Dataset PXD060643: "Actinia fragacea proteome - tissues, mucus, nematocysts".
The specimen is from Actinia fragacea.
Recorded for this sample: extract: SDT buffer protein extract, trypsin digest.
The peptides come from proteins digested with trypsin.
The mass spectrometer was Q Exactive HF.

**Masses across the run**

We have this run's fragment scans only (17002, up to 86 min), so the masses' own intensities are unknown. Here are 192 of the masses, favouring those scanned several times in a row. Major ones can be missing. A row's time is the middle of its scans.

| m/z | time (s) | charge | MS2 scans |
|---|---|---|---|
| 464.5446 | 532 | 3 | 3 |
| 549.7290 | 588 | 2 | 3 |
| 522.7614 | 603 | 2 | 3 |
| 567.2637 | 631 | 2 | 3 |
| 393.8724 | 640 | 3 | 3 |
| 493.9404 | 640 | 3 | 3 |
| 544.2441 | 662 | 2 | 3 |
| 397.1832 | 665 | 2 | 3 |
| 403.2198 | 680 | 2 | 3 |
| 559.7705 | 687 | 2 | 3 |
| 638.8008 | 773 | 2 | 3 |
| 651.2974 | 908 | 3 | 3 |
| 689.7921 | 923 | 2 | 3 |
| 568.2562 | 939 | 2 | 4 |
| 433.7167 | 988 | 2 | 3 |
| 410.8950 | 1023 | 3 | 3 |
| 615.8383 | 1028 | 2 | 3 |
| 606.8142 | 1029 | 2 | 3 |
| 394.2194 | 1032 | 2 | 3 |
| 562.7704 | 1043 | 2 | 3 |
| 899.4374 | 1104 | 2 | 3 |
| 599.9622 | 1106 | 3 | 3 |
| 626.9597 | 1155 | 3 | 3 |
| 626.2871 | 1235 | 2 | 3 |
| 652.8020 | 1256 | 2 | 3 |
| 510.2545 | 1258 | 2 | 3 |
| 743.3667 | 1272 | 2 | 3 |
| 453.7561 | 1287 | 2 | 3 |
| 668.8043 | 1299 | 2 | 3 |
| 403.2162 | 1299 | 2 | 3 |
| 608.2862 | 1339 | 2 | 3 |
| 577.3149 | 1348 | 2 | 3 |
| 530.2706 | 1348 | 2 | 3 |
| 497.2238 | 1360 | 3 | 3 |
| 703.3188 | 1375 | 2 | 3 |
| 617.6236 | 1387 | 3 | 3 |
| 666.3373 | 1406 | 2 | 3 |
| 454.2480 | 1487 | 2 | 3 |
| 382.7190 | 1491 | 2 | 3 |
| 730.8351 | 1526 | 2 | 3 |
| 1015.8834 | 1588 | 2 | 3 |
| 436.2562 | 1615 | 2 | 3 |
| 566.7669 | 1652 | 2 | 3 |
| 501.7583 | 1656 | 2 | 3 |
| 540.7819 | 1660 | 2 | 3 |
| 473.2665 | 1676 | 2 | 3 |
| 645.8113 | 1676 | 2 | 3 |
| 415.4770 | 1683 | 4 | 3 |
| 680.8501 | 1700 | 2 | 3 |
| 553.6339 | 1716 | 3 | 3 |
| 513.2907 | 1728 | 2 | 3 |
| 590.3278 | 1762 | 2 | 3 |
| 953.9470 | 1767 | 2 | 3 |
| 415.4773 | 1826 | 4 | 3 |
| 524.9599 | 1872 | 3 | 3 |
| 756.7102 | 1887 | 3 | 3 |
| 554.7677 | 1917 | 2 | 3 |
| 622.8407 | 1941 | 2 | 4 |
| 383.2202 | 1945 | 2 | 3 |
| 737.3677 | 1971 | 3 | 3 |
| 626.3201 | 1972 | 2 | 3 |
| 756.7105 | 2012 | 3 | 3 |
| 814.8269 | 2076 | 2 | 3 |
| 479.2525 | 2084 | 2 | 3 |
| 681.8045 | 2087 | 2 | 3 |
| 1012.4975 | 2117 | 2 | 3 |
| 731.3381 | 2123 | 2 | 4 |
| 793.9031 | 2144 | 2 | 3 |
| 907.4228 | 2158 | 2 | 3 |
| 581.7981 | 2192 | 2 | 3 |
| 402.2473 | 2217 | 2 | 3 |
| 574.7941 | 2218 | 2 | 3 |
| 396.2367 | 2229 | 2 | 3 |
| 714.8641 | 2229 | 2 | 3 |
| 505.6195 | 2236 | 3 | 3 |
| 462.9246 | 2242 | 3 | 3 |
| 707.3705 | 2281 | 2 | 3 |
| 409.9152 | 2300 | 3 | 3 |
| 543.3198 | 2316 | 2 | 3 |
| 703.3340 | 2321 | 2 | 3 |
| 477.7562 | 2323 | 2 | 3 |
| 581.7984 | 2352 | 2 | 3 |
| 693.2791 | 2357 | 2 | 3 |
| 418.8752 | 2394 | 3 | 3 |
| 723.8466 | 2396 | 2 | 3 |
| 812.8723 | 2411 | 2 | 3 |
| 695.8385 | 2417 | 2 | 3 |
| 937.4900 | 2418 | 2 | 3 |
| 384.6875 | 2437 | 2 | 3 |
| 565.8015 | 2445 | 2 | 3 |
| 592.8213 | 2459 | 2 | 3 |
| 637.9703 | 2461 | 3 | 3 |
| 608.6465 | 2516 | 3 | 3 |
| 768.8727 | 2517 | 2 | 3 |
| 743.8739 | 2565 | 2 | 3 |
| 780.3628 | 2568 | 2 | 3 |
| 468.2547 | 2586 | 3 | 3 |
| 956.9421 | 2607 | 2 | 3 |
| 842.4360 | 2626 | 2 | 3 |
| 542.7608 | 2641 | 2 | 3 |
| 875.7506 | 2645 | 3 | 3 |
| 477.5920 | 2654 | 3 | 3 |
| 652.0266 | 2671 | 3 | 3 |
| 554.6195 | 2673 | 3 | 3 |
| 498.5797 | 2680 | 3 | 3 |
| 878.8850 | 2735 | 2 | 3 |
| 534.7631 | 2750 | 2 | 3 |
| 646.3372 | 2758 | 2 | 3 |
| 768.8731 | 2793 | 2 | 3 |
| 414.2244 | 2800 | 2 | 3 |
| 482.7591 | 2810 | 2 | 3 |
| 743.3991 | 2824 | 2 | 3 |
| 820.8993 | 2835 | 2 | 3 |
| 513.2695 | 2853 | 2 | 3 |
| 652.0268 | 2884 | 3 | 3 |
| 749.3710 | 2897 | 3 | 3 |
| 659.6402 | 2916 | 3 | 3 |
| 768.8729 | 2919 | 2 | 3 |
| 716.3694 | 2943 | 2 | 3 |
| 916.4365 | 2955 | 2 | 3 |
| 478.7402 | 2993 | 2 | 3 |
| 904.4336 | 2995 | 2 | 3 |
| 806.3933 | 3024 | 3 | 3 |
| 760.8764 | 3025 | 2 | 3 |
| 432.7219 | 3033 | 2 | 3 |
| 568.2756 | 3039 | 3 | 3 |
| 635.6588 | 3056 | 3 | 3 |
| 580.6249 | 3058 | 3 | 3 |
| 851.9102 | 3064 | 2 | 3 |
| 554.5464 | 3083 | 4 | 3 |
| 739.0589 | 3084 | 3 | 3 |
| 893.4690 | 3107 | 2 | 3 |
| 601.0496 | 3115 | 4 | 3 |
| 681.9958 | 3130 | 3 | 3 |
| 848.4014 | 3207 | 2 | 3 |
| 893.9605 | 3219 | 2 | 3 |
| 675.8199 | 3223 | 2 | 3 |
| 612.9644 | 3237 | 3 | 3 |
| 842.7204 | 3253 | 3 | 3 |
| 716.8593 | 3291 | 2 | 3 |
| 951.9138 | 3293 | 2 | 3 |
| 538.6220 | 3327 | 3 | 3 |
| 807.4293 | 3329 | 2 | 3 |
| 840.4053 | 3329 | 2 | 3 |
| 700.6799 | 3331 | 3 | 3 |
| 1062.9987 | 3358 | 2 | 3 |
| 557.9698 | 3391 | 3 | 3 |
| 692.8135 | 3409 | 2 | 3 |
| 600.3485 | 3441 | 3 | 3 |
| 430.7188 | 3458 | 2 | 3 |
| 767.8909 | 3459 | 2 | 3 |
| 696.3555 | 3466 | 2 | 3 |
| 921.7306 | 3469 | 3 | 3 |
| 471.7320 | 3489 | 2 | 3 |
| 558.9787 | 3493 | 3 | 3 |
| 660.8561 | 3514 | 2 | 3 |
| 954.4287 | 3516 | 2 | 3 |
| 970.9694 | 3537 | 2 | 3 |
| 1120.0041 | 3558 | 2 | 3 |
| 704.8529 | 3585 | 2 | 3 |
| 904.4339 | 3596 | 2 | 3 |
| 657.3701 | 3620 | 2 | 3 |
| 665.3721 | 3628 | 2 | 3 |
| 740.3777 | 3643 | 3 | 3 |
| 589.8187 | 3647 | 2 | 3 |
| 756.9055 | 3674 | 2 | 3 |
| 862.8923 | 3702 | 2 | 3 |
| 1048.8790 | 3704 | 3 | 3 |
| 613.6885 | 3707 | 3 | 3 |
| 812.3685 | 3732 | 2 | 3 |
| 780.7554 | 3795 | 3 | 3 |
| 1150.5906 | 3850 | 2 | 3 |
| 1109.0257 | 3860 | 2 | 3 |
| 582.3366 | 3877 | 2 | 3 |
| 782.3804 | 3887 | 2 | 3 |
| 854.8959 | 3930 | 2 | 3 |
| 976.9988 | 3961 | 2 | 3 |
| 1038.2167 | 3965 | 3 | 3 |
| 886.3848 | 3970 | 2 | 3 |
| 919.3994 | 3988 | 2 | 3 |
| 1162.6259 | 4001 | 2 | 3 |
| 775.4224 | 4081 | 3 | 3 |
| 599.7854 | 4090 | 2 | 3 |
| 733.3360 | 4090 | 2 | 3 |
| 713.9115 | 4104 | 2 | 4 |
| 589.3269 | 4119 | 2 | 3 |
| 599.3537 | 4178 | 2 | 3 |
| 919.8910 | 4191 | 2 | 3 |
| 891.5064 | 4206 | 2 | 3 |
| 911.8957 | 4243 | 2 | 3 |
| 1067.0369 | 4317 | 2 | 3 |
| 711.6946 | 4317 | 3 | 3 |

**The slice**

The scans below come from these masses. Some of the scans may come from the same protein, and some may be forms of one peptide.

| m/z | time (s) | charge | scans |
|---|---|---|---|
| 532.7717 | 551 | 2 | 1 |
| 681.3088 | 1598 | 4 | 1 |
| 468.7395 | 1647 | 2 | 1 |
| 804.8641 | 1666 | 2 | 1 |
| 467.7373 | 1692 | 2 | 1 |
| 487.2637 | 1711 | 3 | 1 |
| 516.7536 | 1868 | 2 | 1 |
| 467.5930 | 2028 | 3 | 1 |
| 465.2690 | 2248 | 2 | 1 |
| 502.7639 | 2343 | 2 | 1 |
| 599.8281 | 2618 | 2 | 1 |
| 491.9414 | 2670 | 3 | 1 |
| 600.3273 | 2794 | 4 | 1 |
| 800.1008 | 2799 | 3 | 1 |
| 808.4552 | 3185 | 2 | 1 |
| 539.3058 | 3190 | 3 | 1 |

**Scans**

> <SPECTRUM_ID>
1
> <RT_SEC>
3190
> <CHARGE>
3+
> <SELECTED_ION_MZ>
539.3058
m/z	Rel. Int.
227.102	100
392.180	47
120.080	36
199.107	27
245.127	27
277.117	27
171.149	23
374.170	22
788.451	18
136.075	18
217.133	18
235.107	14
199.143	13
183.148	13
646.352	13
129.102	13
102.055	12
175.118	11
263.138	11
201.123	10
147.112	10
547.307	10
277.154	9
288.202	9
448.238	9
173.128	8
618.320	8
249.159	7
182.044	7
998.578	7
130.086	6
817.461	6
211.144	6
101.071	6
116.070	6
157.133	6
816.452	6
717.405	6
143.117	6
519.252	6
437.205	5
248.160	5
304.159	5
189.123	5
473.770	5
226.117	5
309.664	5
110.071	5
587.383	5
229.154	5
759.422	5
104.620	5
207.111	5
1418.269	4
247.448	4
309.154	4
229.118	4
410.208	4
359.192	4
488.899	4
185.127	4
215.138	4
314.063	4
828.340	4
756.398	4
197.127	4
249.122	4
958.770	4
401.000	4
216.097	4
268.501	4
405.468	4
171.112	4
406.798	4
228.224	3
Peptide call: VVYAGQPIAAVVAETK
Estimated confidence: 99%
Protein: Xanthine dehydrogenase/oxidase-like isoform X1 (LOC116306789, A0A6P8IZV5, Actinia tenebrosa)
Fragment matches: 147.112: y1; 248.160: y2; 448.238: y4; 547.307: y5; 717.405: y7; 788.451: y8; 998.578: y10; 199.143: b2; 618.320: b6; 129.102: y1-H2O; 130.086: y1-NH3; 116.070: y2-NH3 2+; 359.192: y3-H2O; 171.149: a2; 101.071: immonium Q; 102.055: immonium E; 136.075: immonium Y

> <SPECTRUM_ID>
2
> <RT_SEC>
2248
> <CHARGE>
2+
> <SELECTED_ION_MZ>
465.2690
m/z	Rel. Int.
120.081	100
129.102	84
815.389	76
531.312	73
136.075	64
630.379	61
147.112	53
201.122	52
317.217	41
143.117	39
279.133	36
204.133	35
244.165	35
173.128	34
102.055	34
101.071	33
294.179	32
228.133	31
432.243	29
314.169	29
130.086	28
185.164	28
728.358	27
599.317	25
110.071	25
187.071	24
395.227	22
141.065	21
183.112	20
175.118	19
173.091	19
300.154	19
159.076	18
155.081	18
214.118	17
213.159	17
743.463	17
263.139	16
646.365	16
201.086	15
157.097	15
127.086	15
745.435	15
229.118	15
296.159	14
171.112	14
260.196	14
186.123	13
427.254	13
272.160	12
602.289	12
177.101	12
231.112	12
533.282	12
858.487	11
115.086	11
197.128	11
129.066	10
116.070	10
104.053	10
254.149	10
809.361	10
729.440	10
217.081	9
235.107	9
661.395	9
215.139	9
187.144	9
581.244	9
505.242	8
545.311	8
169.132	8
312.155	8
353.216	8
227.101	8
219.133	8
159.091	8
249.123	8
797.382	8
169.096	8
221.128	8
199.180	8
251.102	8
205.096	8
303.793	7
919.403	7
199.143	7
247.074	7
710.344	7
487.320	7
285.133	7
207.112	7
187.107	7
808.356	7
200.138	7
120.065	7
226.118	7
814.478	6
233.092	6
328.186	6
Peptide call: ADIVVDIGK
Estimated confidence: 99%
Protein: Xanthine dehydrogenase/oxidase-like isoform X1 (LOC116306789, A0A6P8IZV5, Actinia tenebrosa)
Fragment matches: 147.112: y1; 204.133: y2; 317.217: y3; 432.243: y4; 531.312: y5; 630.379: y6; 743.463: y7; 858.487: y8; 187.071: b2; 300.154: b3; 129.102: y1-H2O; 130.086: y1-NH3; 186.123: y2-H2O; 187.107: y2-NH3; 159.076: a2; 272.160: a3; 314.169: internal-VVD; 328.186: internal-DIV; 427.254: internal-DIVV

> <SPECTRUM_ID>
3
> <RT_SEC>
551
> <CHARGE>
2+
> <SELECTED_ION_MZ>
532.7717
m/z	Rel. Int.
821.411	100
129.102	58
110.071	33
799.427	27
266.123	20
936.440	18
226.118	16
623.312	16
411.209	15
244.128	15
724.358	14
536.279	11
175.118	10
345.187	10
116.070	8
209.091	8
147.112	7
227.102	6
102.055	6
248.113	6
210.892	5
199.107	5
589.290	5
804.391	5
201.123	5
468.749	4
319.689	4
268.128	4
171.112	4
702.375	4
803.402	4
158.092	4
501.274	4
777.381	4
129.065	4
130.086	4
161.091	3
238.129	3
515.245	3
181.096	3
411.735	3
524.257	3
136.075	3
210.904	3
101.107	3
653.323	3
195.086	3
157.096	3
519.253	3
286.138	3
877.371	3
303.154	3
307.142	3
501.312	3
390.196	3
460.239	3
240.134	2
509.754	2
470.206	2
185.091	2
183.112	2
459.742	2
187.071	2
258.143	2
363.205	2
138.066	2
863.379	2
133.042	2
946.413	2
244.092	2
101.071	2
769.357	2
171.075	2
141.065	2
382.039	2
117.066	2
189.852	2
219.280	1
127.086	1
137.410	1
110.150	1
Peptide call: KDPTSPTYR
Estimated confidence: 99%
Protein: Neuroblast differentiation-associated protein AHNAK-like (LOC116303794, A0A6P8IQS2, Actinia tenebrosa)
Fragment matches: 175.118: y1; 536.279: y4; 623.312: y5; 724.358: y6; 821.411: y7; 411.209: y7 2+; 936.440: y8; 244.128: b2; 158.092: y1-NH3; 519.253: y4-NH3; 303.154: y5-H2O 2+; 803.402: y7-H2O; 804.391: y7-NH3; 226.118: b2-H2O; 227.102: b2-NH3; 101.107: a1; 524.257: precursor-NH3 2+; 157.096: internal-SP-CO; 171.112: internal-PT-CO; 181.096: internal-PT-H2O; 185.091: internal-SP; 199.107: internal-PT; 268.128: internal-PTS-H2O; 286.138: internal-PTS; 136.075: immonium Y

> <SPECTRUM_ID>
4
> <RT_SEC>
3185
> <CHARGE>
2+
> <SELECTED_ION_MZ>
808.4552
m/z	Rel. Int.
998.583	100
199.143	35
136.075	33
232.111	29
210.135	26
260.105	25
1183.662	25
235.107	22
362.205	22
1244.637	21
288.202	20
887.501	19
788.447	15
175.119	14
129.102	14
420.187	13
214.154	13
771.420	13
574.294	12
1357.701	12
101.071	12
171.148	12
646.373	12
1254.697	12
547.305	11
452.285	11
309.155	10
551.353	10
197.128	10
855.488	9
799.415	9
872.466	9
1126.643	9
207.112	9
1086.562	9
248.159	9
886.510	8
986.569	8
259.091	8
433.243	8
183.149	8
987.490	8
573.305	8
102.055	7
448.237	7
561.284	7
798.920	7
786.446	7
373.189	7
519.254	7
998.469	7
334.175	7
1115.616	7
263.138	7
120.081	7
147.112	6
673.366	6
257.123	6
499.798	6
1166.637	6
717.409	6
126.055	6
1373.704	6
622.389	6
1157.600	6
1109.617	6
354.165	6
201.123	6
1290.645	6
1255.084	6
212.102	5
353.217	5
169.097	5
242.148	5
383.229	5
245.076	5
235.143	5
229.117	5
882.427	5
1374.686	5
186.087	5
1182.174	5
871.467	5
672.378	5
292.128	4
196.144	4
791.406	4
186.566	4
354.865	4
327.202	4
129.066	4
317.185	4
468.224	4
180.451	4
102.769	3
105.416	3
The same neutral mass as scan 1, at another charge and at about the same time. The peaks in common include that scan's b2, y1, y2, y4, y5, y7, y8 and y10.
Peptide call: VVYAGQPIAAVVAETK
Estimated confidence: 99%
Protein: Xanthine dehydrogenase/oxidase-like isoform X1 (LOC116306789, A0A6P8IZV5, Actinia tenebrosa)
Fragment matches: 147.112: y1; 248.159: y2; 448.237: y4; 547.305: y5; 646.373: y6; 717.409: y7; 788.447: y8; 998.583: y10; 499.798: y10 2+; 1126.643: y11; 1183.662: y12; 1254.697: y13; 199.143: b2; 362.205: b3; 433.243: b4; 129.102: y1-H2O; 771.420: y8-NH3; 1109.617: y11-NH3; 1166.637: y12-NH3; 171.148: a2; 242.148: internal-AAV; 257.123: internal-AGQ; 292.128: internal-YAG; 334.175: internal-VYA; 353.217: internal-PIAA; 420.187: internal-YAGQ; 452.285: internal-PIAAV; 551.353: internal-PIAAVV; 101.071: immonium Q; 102.055: immonium E; 136.075: immonium Y

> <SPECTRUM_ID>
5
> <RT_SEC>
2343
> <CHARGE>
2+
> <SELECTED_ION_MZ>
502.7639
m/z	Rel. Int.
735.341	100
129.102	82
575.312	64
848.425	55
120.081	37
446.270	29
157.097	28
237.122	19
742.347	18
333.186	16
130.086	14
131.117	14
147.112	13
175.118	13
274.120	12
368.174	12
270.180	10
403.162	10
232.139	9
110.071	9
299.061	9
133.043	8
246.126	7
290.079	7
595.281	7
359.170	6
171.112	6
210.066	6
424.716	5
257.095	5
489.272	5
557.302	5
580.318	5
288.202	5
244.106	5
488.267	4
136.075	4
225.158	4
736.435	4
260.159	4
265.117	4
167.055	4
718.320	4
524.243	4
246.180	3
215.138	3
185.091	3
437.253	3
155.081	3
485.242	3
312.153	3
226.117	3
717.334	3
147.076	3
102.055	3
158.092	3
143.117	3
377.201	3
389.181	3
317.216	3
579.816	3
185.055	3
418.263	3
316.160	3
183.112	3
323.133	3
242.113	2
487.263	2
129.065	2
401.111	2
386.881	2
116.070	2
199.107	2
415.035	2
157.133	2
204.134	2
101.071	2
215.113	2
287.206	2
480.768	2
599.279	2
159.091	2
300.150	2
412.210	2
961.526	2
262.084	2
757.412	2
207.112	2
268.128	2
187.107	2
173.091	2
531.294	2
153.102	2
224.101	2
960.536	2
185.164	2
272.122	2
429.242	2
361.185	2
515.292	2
Peptide call: GVLC[Carbamidomethyl]ELTGR
Estimated confidence: 99%
Protein: Pyruvate dehydrogenase E1 component subunit alpha (LOC116294308, A0A6P8HRK4, Actinia tenebrosa)
Fragment matches: 175.118: y1; 232.139: y2; 333.186: y3; 446.270: y4; 575.312: y5; 735.341: y6; 368.174: y6 2+; 848.425: y7; 424.716: y7 2+; 157.097: b2; 270.180: b3; 158.092: y1-NH3; 215.113: y2-NH3; 316.160: y3-NH3; 429.242: y4-NH3; 557.302: y5-H2O; 717.334: y6-H2O; 718.320: y6-NH3; 359.170: y6-H2O 2+; 129.102: a2; 215.138: internal-LT; 246.126: internal-LC[Carbamidomethyl]-CO; 262.084: internal-C[Carbamidomethyl]E-CO; 274.120: internal-LC[Carbamidomethyl]; 290.079: internal-C[Carbamidomethyl]E; 403.162: internal-LC[Carbamidomethyl]E; 102.055: immonium E; 133.043: immonium C(cam)

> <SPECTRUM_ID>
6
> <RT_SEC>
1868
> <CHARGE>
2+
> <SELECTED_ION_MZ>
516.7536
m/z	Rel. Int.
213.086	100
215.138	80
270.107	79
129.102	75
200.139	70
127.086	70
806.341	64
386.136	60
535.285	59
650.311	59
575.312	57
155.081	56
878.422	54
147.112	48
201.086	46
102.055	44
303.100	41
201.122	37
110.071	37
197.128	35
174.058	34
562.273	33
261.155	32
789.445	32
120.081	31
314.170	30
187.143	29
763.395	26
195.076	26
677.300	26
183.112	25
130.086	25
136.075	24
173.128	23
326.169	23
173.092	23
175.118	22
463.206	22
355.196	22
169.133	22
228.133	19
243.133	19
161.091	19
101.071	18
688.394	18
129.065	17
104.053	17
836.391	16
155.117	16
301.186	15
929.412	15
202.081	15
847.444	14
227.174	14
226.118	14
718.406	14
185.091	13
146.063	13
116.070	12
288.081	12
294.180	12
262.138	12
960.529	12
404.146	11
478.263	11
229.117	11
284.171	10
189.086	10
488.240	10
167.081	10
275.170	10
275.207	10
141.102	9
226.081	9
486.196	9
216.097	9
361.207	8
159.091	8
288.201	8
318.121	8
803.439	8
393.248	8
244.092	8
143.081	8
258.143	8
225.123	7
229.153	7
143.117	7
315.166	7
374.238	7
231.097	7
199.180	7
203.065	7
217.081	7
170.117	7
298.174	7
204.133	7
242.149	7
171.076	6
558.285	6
Peptide call: GPDLDGPSFK
Estimated confidence: 99%
Protein: Neuroblast differentiation-associated protein AHNAK-like (LOC116303794, A0A6P8IQS2, Actinia tenebrosa)
Fragment matches: 147.112: y1; 294.180: y2; 478.263: y4; 535.285: y5; 650.311: y6; 763.395: y7; 878.422: y8; 488.240: y9 2+; 155.081: b2; 270.107: b3; 129.102: y1-H2O; 130.086: y1-NH3; 127.086: a2; 326.169: internal-PDL; 120.081: immonium F

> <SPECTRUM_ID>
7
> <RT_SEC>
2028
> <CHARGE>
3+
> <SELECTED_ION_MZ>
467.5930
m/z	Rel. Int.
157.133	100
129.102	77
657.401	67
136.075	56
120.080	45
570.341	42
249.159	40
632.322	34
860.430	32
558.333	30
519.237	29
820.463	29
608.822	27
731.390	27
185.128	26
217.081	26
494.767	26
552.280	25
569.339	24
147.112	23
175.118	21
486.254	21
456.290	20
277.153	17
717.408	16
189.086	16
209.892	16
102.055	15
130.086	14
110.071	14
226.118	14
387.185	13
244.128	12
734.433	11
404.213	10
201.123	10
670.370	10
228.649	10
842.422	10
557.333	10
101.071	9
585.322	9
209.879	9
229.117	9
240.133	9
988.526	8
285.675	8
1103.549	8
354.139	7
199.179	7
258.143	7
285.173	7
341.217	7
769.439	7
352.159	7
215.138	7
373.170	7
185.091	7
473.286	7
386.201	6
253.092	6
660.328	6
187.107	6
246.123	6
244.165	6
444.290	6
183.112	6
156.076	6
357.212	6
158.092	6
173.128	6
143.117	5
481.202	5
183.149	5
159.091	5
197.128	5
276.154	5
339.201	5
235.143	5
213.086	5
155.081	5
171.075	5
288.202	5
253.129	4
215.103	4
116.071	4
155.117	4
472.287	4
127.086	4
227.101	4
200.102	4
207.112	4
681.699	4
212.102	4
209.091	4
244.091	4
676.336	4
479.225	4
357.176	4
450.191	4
Peptide call: ALLDKEVLDQEK
Estimated confidence: 99%
Protein: Rootletin-like isoform X2 (LOC116290534, A0A6P8HLA1, Actinia tenebrosa)
Fragment matches: 147.112: y1; 276.154: y2; 404.213: y3; 519.237: y4; 632.322: y5; 731.390: y6; 860.430: y7; 988.526: y8; 494.767: y8 2+; 1103.549: y9; 552.280: y9 2+; 608.822: y10 2+; 185.128: b2; 670.370: b6; 769.439: b7; 129.102: y1-H2O; 130.086: y1-NH3; 258.143: y2-H2O; 386.201: y3-H2O; 387.185: y3-NH3; 842.422: y7-H2O; 486.254: y8-NH3 2+; 157.133: a2; 357.176: internal-LDQ; 357.212: internal-LDK; 373.170: internal-DKE; 101.071: immonium Q; 102.055: immonium E
Apparently also in the isolation window: IYVNGVLR [z=2] - 175.118: y1; 277.153: b2; 288.202: y2; 444.290: y4; 558.333: y5; 657.401: y6; 820.463: y7

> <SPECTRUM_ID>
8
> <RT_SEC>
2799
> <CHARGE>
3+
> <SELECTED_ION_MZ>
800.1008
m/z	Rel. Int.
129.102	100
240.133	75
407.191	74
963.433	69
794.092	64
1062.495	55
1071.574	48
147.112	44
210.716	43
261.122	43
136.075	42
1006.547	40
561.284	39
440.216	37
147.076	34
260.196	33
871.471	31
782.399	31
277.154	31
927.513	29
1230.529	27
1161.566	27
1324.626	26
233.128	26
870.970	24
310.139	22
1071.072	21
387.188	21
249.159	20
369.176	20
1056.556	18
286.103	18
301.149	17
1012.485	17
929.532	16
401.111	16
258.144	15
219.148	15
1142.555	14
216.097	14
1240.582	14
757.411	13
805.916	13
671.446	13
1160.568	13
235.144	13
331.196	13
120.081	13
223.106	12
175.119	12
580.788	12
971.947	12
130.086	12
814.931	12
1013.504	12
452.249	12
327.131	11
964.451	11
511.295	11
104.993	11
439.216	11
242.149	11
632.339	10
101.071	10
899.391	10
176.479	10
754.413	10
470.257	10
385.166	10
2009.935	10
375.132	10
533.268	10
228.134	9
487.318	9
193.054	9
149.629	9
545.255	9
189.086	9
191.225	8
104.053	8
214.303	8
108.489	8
Peptide call: EKESALLQANQEKEEAINILK
Estimated confidence: 99%
Protein: Rootletin-like isoform X2 (LOC116290534, A0A6P8HLA1, Actinia tenebrosa)
Fragment matches: 147.112: y1; 260.196: y2; 487.318: y4; 671.446: y6; 929.532: y8; 870.970: y15 2+; 927.513: y16 2+; 1006.547: y18 2+; 1071.072: y19 2+; 258.144: b2; 387.188: b3; 545.255: b5; 1013.504: b18 2+; 129.102: y1-H2O; 130.086: y1-NH3; 805.916: y14-NH3 2+; 240.133: b2-H2O; 369.176: b3-H2O; 1324.626: b12-NH3; 794.092: precursor-H2O 3+; 101.071: immonium Q; 871.471: y15 2+ iso1; 1071.574: y19 2+ iso1

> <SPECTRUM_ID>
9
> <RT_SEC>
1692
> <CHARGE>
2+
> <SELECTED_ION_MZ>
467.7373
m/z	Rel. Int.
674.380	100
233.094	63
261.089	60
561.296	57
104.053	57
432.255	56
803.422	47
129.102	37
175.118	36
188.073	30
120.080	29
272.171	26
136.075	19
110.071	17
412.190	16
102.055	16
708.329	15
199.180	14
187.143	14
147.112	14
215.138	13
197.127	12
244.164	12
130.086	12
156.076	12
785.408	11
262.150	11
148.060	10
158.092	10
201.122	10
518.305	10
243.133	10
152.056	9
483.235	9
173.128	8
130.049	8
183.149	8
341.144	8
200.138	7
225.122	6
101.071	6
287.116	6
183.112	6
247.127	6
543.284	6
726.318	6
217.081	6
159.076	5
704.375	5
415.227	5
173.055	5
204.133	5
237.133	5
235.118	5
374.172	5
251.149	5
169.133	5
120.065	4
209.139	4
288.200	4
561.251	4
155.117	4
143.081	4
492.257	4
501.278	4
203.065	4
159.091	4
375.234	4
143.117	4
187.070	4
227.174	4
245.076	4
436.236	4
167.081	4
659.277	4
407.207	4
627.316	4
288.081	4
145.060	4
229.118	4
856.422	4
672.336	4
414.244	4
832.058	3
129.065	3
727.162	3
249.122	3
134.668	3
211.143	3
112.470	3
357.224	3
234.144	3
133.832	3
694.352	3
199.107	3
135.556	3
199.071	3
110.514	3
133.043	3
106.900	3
Peptide call: MELEGSIR
Estimated confidence: 99%
Protein: Rootletin-like isoform X2 (LOC116290534, A0A6P8HLA1, Actinia tenebrosa)
Fragment matches: 175.118: y1; 288.200: y2; 375.234: y3; 432.255: y4; 561.296: y5; 674.380: y6; 803.422: y7; 261.089: b2; 374.172: b3; 158.092: y1-NH3; 357.224: y3-H2O; 414.244: y4-H2O; 415.227: y4-NH3; 543.284: y5-H2O; 785.408: y7-H2O; 233.094: a2; 145.060: internal-GS; 159.076: internal-EG-CO; 173.128: internal-SI-CO; 183.112: internal-SI-H2O; 187.070: internal-EG; 201.122: internal-SI; 215.138: internal-EL-CO; 225.122: internal-EL-H2O; 243.133: internal-EL; 102.055: immonium E; 104.053: immonium M

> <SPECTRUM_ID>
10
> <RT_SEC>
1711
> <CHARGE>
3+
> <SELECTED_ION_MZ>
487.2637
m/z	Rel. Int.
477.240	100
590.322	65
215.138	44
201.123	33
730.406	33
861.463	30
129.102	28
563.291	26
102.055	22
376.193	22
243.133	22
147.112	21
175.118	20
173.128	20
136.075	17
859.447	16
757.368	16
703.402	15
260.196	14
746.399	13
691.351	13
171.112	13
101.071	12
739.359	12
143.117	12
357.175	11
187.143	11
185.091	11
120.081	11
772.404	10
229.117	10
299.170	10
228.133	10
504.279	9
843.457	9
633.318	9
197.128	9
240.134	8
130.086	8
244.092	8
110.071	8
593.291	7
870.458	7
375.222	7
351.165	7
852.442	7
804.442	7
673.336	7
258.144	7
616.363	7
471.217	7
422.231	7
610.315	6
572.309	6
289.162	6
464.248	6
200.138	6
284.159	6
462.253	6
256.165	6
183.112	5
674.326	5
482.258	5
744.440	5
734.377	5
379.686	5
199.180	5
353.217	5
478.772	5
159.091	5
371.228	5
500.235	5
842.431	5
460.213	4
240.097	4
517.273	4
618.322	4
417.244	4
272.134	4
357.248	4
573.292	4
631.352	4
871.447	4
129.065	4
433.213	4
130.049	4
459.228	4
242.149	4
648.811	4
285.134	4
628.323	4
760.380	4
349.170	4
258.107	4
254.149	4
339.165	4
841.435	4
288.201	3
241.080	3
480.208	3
Peptide call: EKLEQELITSNR
Estimated confidence: 99%
Protein: Rootletin-like isoform X2 (LOC116290534, A0A6P8HLA1, Actinia tenebrosa)
Fragment matches: 175.118: y1; 289.162: y2; 376.193: y3; 477.240: y4; 590.322: y5; 703.402: y6; 258.144: b2; 371.228: b3; 628.323: b5; 757.368: b6; 870.458: b7; 272.134: y2-NH3; 459.228: y4-H2O; 460.213: y4-NH3; 572.309: y5-H2O; 573.292: y5-NH3; 240.134: b2-H2O; 353.217: b3-H2O; 482.258: b4-H2O; 610.315: b5-H2O; 739.359: b6-H2O; 852.442: b7-H2O; 102.055: a1; 500.235: internal-LEQE; 101.071: immonium Q

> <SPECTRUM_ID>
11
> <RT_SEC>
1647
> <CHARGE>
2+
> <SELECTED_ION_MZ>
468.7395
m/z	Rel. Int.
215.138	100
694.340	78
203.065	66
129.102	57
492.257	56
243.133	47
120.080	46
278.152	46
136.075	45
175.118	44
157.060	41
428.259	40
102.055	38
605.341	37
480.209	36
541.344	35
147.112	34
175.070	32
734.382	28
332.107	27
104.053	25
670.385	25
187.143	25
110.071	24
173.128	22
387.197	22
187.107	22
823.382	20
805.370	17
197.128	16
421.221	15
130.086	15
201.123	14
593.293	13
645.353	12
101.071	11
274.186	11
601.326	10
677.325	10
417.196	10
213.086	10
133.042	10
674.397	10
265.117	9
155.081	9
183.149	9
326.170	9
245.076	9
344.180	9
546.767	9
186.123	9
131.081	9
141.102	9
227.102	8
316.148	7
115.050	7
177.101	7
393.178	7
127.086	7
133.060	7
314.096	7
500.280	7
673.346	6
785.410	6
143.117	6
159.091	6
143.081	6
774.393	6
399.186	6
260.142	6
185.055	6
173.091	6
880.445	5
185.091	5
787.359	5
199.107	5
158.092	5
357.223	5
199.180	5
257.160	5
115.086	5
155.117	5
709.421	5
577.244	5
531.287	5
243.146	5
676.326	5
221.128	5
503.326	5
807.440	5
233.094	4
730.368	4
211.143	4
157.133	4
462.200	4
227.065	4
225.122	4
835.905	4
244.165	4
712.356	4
Peptide call: LETLSDMK
Estimated confidence: 99%
Protein: Rootletin-like isoform X2 (LOC116290534, A0A6P8HLA1, Actinia tenebrosa)
Fragment matches: 147.112: y1; 278.152: y2; 393.178: y3; 480.209: y4; 593.293: y5; 694.340: y6; 823.382: y7; 243.133: b2; 344.180: b3; 129.102: y1-H2O; 130.086: y1-NH3; 260.142: y2-H2O; 462.200: y4-H2O; 676.326: y6-H2O; 805.370: y7-H2O; 225.122: b2-H2O; 326.170: b3-H2O; 215.138: a2; 316.148: internal-LSD; 417.196: internal-TLSD; 102.055: immonium E; 104.053: immonium M

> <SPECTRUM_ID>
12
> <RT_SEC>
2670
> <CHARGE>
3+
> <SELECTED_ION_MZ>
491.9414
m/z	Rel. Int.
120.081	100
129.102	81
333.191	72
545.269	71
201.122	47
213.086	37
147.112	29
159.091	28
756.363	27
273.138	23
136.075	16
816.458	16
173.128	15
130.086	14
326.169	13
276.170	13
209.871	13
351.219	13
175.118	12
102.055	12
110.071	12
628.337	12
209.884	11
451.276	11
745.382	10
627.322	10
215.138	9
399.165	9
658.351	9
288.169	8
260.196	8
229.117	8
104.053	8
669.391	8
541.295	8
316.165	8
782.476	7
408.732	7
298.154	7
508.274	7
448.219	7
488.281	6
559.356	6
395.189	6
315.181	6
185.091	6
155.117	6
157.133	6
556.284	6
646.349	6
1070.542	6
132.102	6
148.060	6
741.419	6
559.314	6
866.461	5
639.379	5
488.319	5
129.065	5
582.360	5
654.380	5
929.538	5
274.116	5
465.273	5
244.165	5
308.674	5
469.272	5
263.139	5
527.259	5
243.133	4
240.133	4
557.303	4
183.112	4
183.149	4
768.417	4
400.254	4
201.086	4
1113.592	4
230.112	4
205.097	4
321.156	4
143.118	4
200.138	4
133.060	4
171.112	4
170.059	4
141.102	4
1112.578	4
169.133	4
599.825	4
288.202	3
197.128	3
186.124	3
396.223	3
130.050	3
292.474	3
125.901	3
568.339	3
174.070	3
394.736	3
Peptide call: FKKPDLSLPDWK
Estimated confidence: 99%
Protein: Neuroblast differentiation-associated protein AHNAK-like (LOC116303794, A0A6P8IQS2, Actinia tenebrosa)
Fragment matches: 147.112: y1; 333.191: y2; 448.219: y3; 545.269: y4; 273.138: y4 2+; 658.351: y5; 745.382: y6; 1070.542: y9; 599.825: y10 2+; 276.170: b2; 308.674: b5 2+; 816.458: b7; 408.732: b7 2+; 929.538: b8; 465.273: b8 2+; 129.102: y1-H2O; 130.086: y1-NH3; 315.181: y2-H2O; 316.165: y2-NH3; 527.259: y4-H2O; 326.169: internal-PDL; 399.165: internal-PDW; 469.272: internal-KKPD; 120.081: immonium F; 159.091: immonium W

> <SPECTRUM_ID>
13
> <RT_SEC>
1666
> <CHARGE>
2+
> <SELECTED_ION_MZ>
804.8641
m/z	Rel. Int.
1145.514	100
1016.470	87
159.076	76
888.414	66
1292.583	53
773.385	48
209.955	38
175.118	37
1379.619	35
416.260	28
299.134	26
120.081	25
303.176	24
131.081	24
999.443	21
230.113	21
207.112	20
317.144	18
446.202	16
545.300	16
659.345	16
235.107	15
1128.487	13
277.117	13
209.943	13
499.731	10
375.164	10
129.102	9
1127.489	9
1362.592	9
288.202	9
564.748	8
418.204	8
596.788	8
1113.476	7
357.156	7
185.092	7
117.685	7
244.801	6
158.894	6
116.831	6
Peptide call: SAASFEQDNNELQR
Estimated confidence: 99%
Protein: Rootletin-like isoform X2 (LOC116290534, A0A6P8HLA1, Actinia tenebrosa)
Fragment matches: 175.118: y1; 303.176: y2; 416.260: y3; 545.300: y4; 659.345: y5; 773.385: y6; 888.414: y7; 1016.470: y8; 1145.514: y9; 1292.583: y10; 1379.619: y11; 159.076: b2; 230.113: b3; 317.144: b4; 999.443: y8-NH3; 499.731: y8-H2O 2+; 1128.487: y9-NH3; 564.748: y9-NH3 2+; 1362.592: y11-NH3; 299.134: b4-H2O; 446.202: b5-H2O; 131.081: a2; 207.112: internal-SF-CO; 235.107: internal-SF; 277.117: internal-FE; 120.081: immonium F

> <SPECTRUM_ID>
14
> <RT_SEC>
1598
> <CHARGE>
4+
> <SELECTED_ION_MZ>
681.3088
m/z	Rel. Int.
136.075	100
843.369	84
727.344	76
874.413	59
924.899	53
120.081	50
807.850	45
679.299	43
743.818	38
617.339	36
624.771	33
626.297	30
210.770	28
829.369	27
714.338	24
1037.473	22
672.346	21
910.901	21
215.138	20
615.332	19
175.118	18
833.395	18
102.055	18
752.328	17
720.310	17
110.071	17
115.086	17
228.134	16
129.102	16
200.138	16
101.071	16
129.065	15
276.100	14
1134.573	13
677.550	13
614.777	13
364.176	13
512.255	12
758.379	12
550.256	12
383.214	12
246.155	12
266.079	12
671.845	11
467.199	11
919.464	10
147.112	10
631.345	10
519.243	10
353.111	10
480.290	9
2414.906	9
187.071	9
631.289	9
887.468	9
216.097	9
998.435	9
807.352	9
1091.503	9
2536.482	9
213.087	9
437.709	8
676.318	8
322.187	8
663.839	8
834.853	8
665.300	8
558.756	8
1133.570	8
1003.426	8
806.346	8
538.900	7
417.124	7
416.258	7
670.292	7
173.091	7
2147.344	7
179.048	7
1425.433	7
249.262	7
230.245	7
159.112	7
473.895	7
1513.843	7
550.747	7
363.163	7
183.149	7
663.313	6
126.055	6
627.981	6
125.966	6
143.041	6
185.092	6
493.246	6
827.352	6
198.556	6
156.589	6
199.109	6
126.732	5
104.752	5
Peptide call: AREELDNRDEEEQAYFTNEHAR
Estimated confidence: 99%
Protein: Rootletin-like isoform X2 (LOC116290534, A0A6P8HLA1, Actinia tenebrosa)
Fragment matches: 175.118: y1; 246.155: y2; 383.214: y3; 512.255: y4; 626.297: y5; 727.344: y6; 364.176: y6 2+; 874.413: y7; 437.709: y7 2+; 1037.473: y8; 519.243: y8 2+; 670.292: y16 3+; 714.338: b6; 550.256: b9 2+; 614.777: b10 2+; 679.299: b11 2+; 743.818: b12 2+; 807.850: b13 2+; 538.900: b13 3+; 843.369: b14 2+; 924.899: b15 2+; 998.435: b16 2+; 834.853: b14-NH3 2+; 216.097: internal-TN; 363.163: internal-QAY; 101.071: immonium Q; 102.055: immonium E; 110.071: immonium H; 120.081: immonium F; 136.075: immonium Y

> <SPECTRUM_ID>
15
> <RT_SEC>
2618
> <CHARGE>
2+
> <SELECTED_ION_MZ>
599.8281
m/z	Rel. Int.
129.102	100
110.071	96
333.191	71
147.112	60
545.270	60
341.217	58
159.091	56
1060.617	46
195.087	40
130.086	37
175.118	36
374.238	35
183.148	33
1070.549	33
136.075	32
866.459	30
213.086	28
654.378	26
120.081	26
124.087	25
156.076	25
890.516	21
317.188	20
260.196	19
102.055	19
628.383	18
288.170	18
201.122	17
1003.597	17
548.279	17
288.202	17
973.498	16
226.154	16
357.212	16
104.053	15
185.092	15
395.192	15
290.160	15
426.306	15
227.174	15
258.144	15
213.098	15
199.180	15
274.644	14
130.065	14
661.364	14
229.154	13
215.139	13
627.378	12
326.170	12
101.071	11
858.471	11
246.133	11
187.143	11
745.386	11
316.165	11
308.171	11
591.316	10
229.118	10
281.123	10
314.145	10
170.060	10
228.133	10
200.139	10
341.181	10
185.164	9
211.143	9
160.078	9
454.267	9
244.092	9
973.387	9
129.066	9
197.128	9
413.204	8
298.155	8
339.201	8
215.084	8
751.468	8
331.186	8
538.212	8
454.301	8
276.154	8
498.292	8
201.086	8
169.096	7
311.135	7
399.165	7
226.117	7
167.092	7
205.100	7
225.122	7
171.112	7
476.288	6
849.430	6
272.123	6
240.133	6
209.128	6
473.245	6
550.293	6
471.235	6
Relative to scan 12, this peptide measures about 275.16 Da lighter. Shared peaks include scan 12's y1, y2, y4, y6 and y9. Shifted by that mass: scan 12's b8 to 654.378 (b6 here).
Peptide call: KPDLSLPDWK
Estimated confidence: 99%
Protein: Neuroblast differentiation-associated protein AHNAK-like (LOC116303794, A0A6P8IQS2, Actinia tenebrosa)
Fragment matches: 147.112: y1; 333.191: y2; 545.270: y4; 745.386: y6; 858.471: y7; 973.498: y8; 1070.549: y9; 226.154: b2; 341.181: b3; 454.267: b4; 654.378: b6; 866.459: b8; 129.102: y1-H2O; 130.086: y1-NH3; 316.165: y2-NH3; 209.128: b2-NH3; 849.430: b8-NH3; 591.316: precursor-NH3 2+; 326.170: internal-PDL; 399.165: internal-PDW; 413.204: internal-PDLS; 159.091: immonium W

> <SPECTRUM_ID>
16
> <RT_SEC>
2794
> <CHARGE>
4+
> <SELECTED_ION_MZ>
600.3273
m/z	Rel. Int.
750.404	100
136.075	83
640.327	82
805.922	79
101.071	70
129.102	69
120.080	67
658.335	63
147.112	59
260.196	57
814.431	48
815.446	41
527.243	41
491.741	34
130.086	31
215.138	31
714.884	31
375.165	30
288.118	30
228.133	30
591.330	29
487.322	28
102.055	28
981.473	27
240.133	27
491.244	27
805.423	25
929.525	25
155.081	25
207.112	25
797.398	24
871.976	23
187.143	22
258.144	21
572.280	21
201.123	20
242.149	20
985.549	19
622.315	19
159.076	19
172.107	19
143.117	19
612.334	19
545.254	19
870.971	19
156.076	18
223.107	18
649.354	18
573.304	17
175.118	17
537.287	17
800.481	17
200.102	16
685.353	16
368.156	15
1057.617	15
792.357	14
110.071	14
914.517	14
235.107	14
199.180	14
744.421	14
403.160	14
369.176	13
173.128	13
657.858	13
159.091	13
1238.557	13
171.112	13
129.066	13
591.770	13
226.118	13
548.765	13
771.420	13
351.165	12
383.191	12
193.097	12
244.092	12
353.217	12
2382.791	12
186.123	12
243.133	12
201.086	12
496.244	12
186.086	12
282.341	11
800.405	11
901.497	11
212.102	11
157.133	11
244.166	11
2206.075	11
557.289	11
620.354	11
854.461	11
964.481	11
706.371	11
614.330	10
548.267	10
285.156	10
Same neutral mass as scan 8, in a different charge state and at about the same time. Recurring here: scan 8's b2, b5, y1, y2, y4, y8 and y15 2+.
Peptide call: EKESALLQANQEKEEAINILK
Estimated confidence: 99%
Protein: Rootletin-like isoform X2 (LOC116290534, A0A6P8HLA1, Actinia tenebrosa)
Fragment matches: 147.112: y1; 260.196: y2; 187.143: y3 2+; 487.322: y4; 244.166: y4 2+; 800.481: y7; 929.525: y8; 1057.617: y9; 657.858: y11 2+; 714.884: y12 2+; 750.404: y13 2+; 814.431: y14 2+; 870.971: y15 2+; 258.144: b2; 545.254: b5; 658.335: b6; 771.420: b7; 129.102: y1-H2O; 130.086: y1-NH3; 649.354: y11-NH3 2+; 706.371: y12-NH3 2+; 805.423: y14-H2O 2+; 805.922: y14-NH3 2+; 240.133: b2-H2O; 369.176: b3-H2O; 527.243: b5-H2O; 640.327: b6-H2O; 102.055: a1; 288.118: internal-ESA; 101.071: immonium Q

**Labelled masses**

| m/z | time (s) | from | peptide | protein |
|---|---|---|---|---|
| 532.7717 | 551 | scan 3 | KDPTSPTYR | Neuroblast differentiation-associated protein AHNAK-like (A0A6P8IQS2) |
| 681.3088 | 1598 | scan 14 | AREELDNRDEEEQAYFTNEHAR | Rootletin-like isoform X2 (A0A6P8HLA1) |
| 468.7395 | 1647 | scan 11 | LETLSDMK | Rootletin-like isoform X2 (A0A6P8HLA1) |
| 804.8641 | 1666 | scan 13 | SAASFEQDNNELQR | Rootletin-like isoform X2 (A0A6P8HLA1) |
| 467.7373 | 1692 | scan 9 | MELEGSIR | Rootletin-like isoform X2 (A0A6P8HLA1) |
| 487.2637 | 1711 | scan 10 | EKLEQELITSNR | Rootletin-like isoform X2 (A0A6P8HLA1) |
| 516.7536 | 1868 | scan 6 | GPDLDGPSFK | Neuroblast differentiation-associated protein AHNAK-like (A0A6P8IQS2) |
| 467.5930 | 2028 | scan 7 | ALLDKEVLDQEK | Rootletin-like isoform X2 (A0A6P8HLA1) |
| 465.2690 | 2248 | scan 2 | ADIVVDIGK | Xanthine dehydrogenase/oxidase-like isoform X1 (A0A6P8IZV5) |
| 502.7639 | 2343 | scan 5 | GVLC[Carbamidomethyl]ELTGR | Pyruvate dehydrogenase E1 component subunit alpha (A0A6P8HRK4) |
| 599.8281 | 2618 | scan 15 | KPDLSLPDWK | Neuroblast differentiation-associated protein AHNAK-like (A0A6P8IQS2) |
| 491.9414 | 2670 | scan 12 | FKKPDLSLPDWK | Neuroblast differentiation-associated protein AHNAK-like (A0A6P8IQS2) |
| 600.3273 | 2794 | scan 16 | EKESALLQANQEKEEAINILK | Rootletin-like isoform X2 (A0A6P8HLA1) |
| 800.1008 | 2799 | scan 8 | EKESALLQANQEKEEAINILK | Rootletin-like isoform X2 (A0A6P8HLA1) |
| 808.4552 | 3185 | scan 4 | VVYAGQPIAAVVAETK | Xanthine dehydrogenase/oxidase-like isoform X1 (A0A6P8IZV5) |
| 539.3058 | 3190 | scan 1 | VVYAGQPIAAVVAETK | Xanthine dehydrogenase/oxidase-like isoform X1 (A0A6P8IZV5) |

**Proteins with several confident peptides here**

- Scans 1, 2 and 4: 2 peptides of Xanthine dehydrogenase/oxidase-like isoform X1 (LOC116306789, A0A6P8IZV5, Actinia tenebrosa). These scans cover residues 507-522 and 1022-1030 of its 1163 residues.
- Scans 3, 6, 12 and 15: 4 peptides of Neuroblast differentiation-associated protein AHNAK-like (LOC116303794, A0A6P8IQS2, Actinia tenebrosa). These scans cover residues 1078-1089, 1199-1208 and 1574-1582 of its 1900 residues.
- Scans 7, 8, 9, 10, 11, 13, 14 and 16: 7 peptides of Rootletin-like isoform X2 (LOC116290534, A0A6P8HLA1, Actinia tenebrosa). These scans cover residues 294-315, 416-423, 721-732, 845-856, 1030-1050, 1848-1855 and 1951-1964 of its 2150 residues.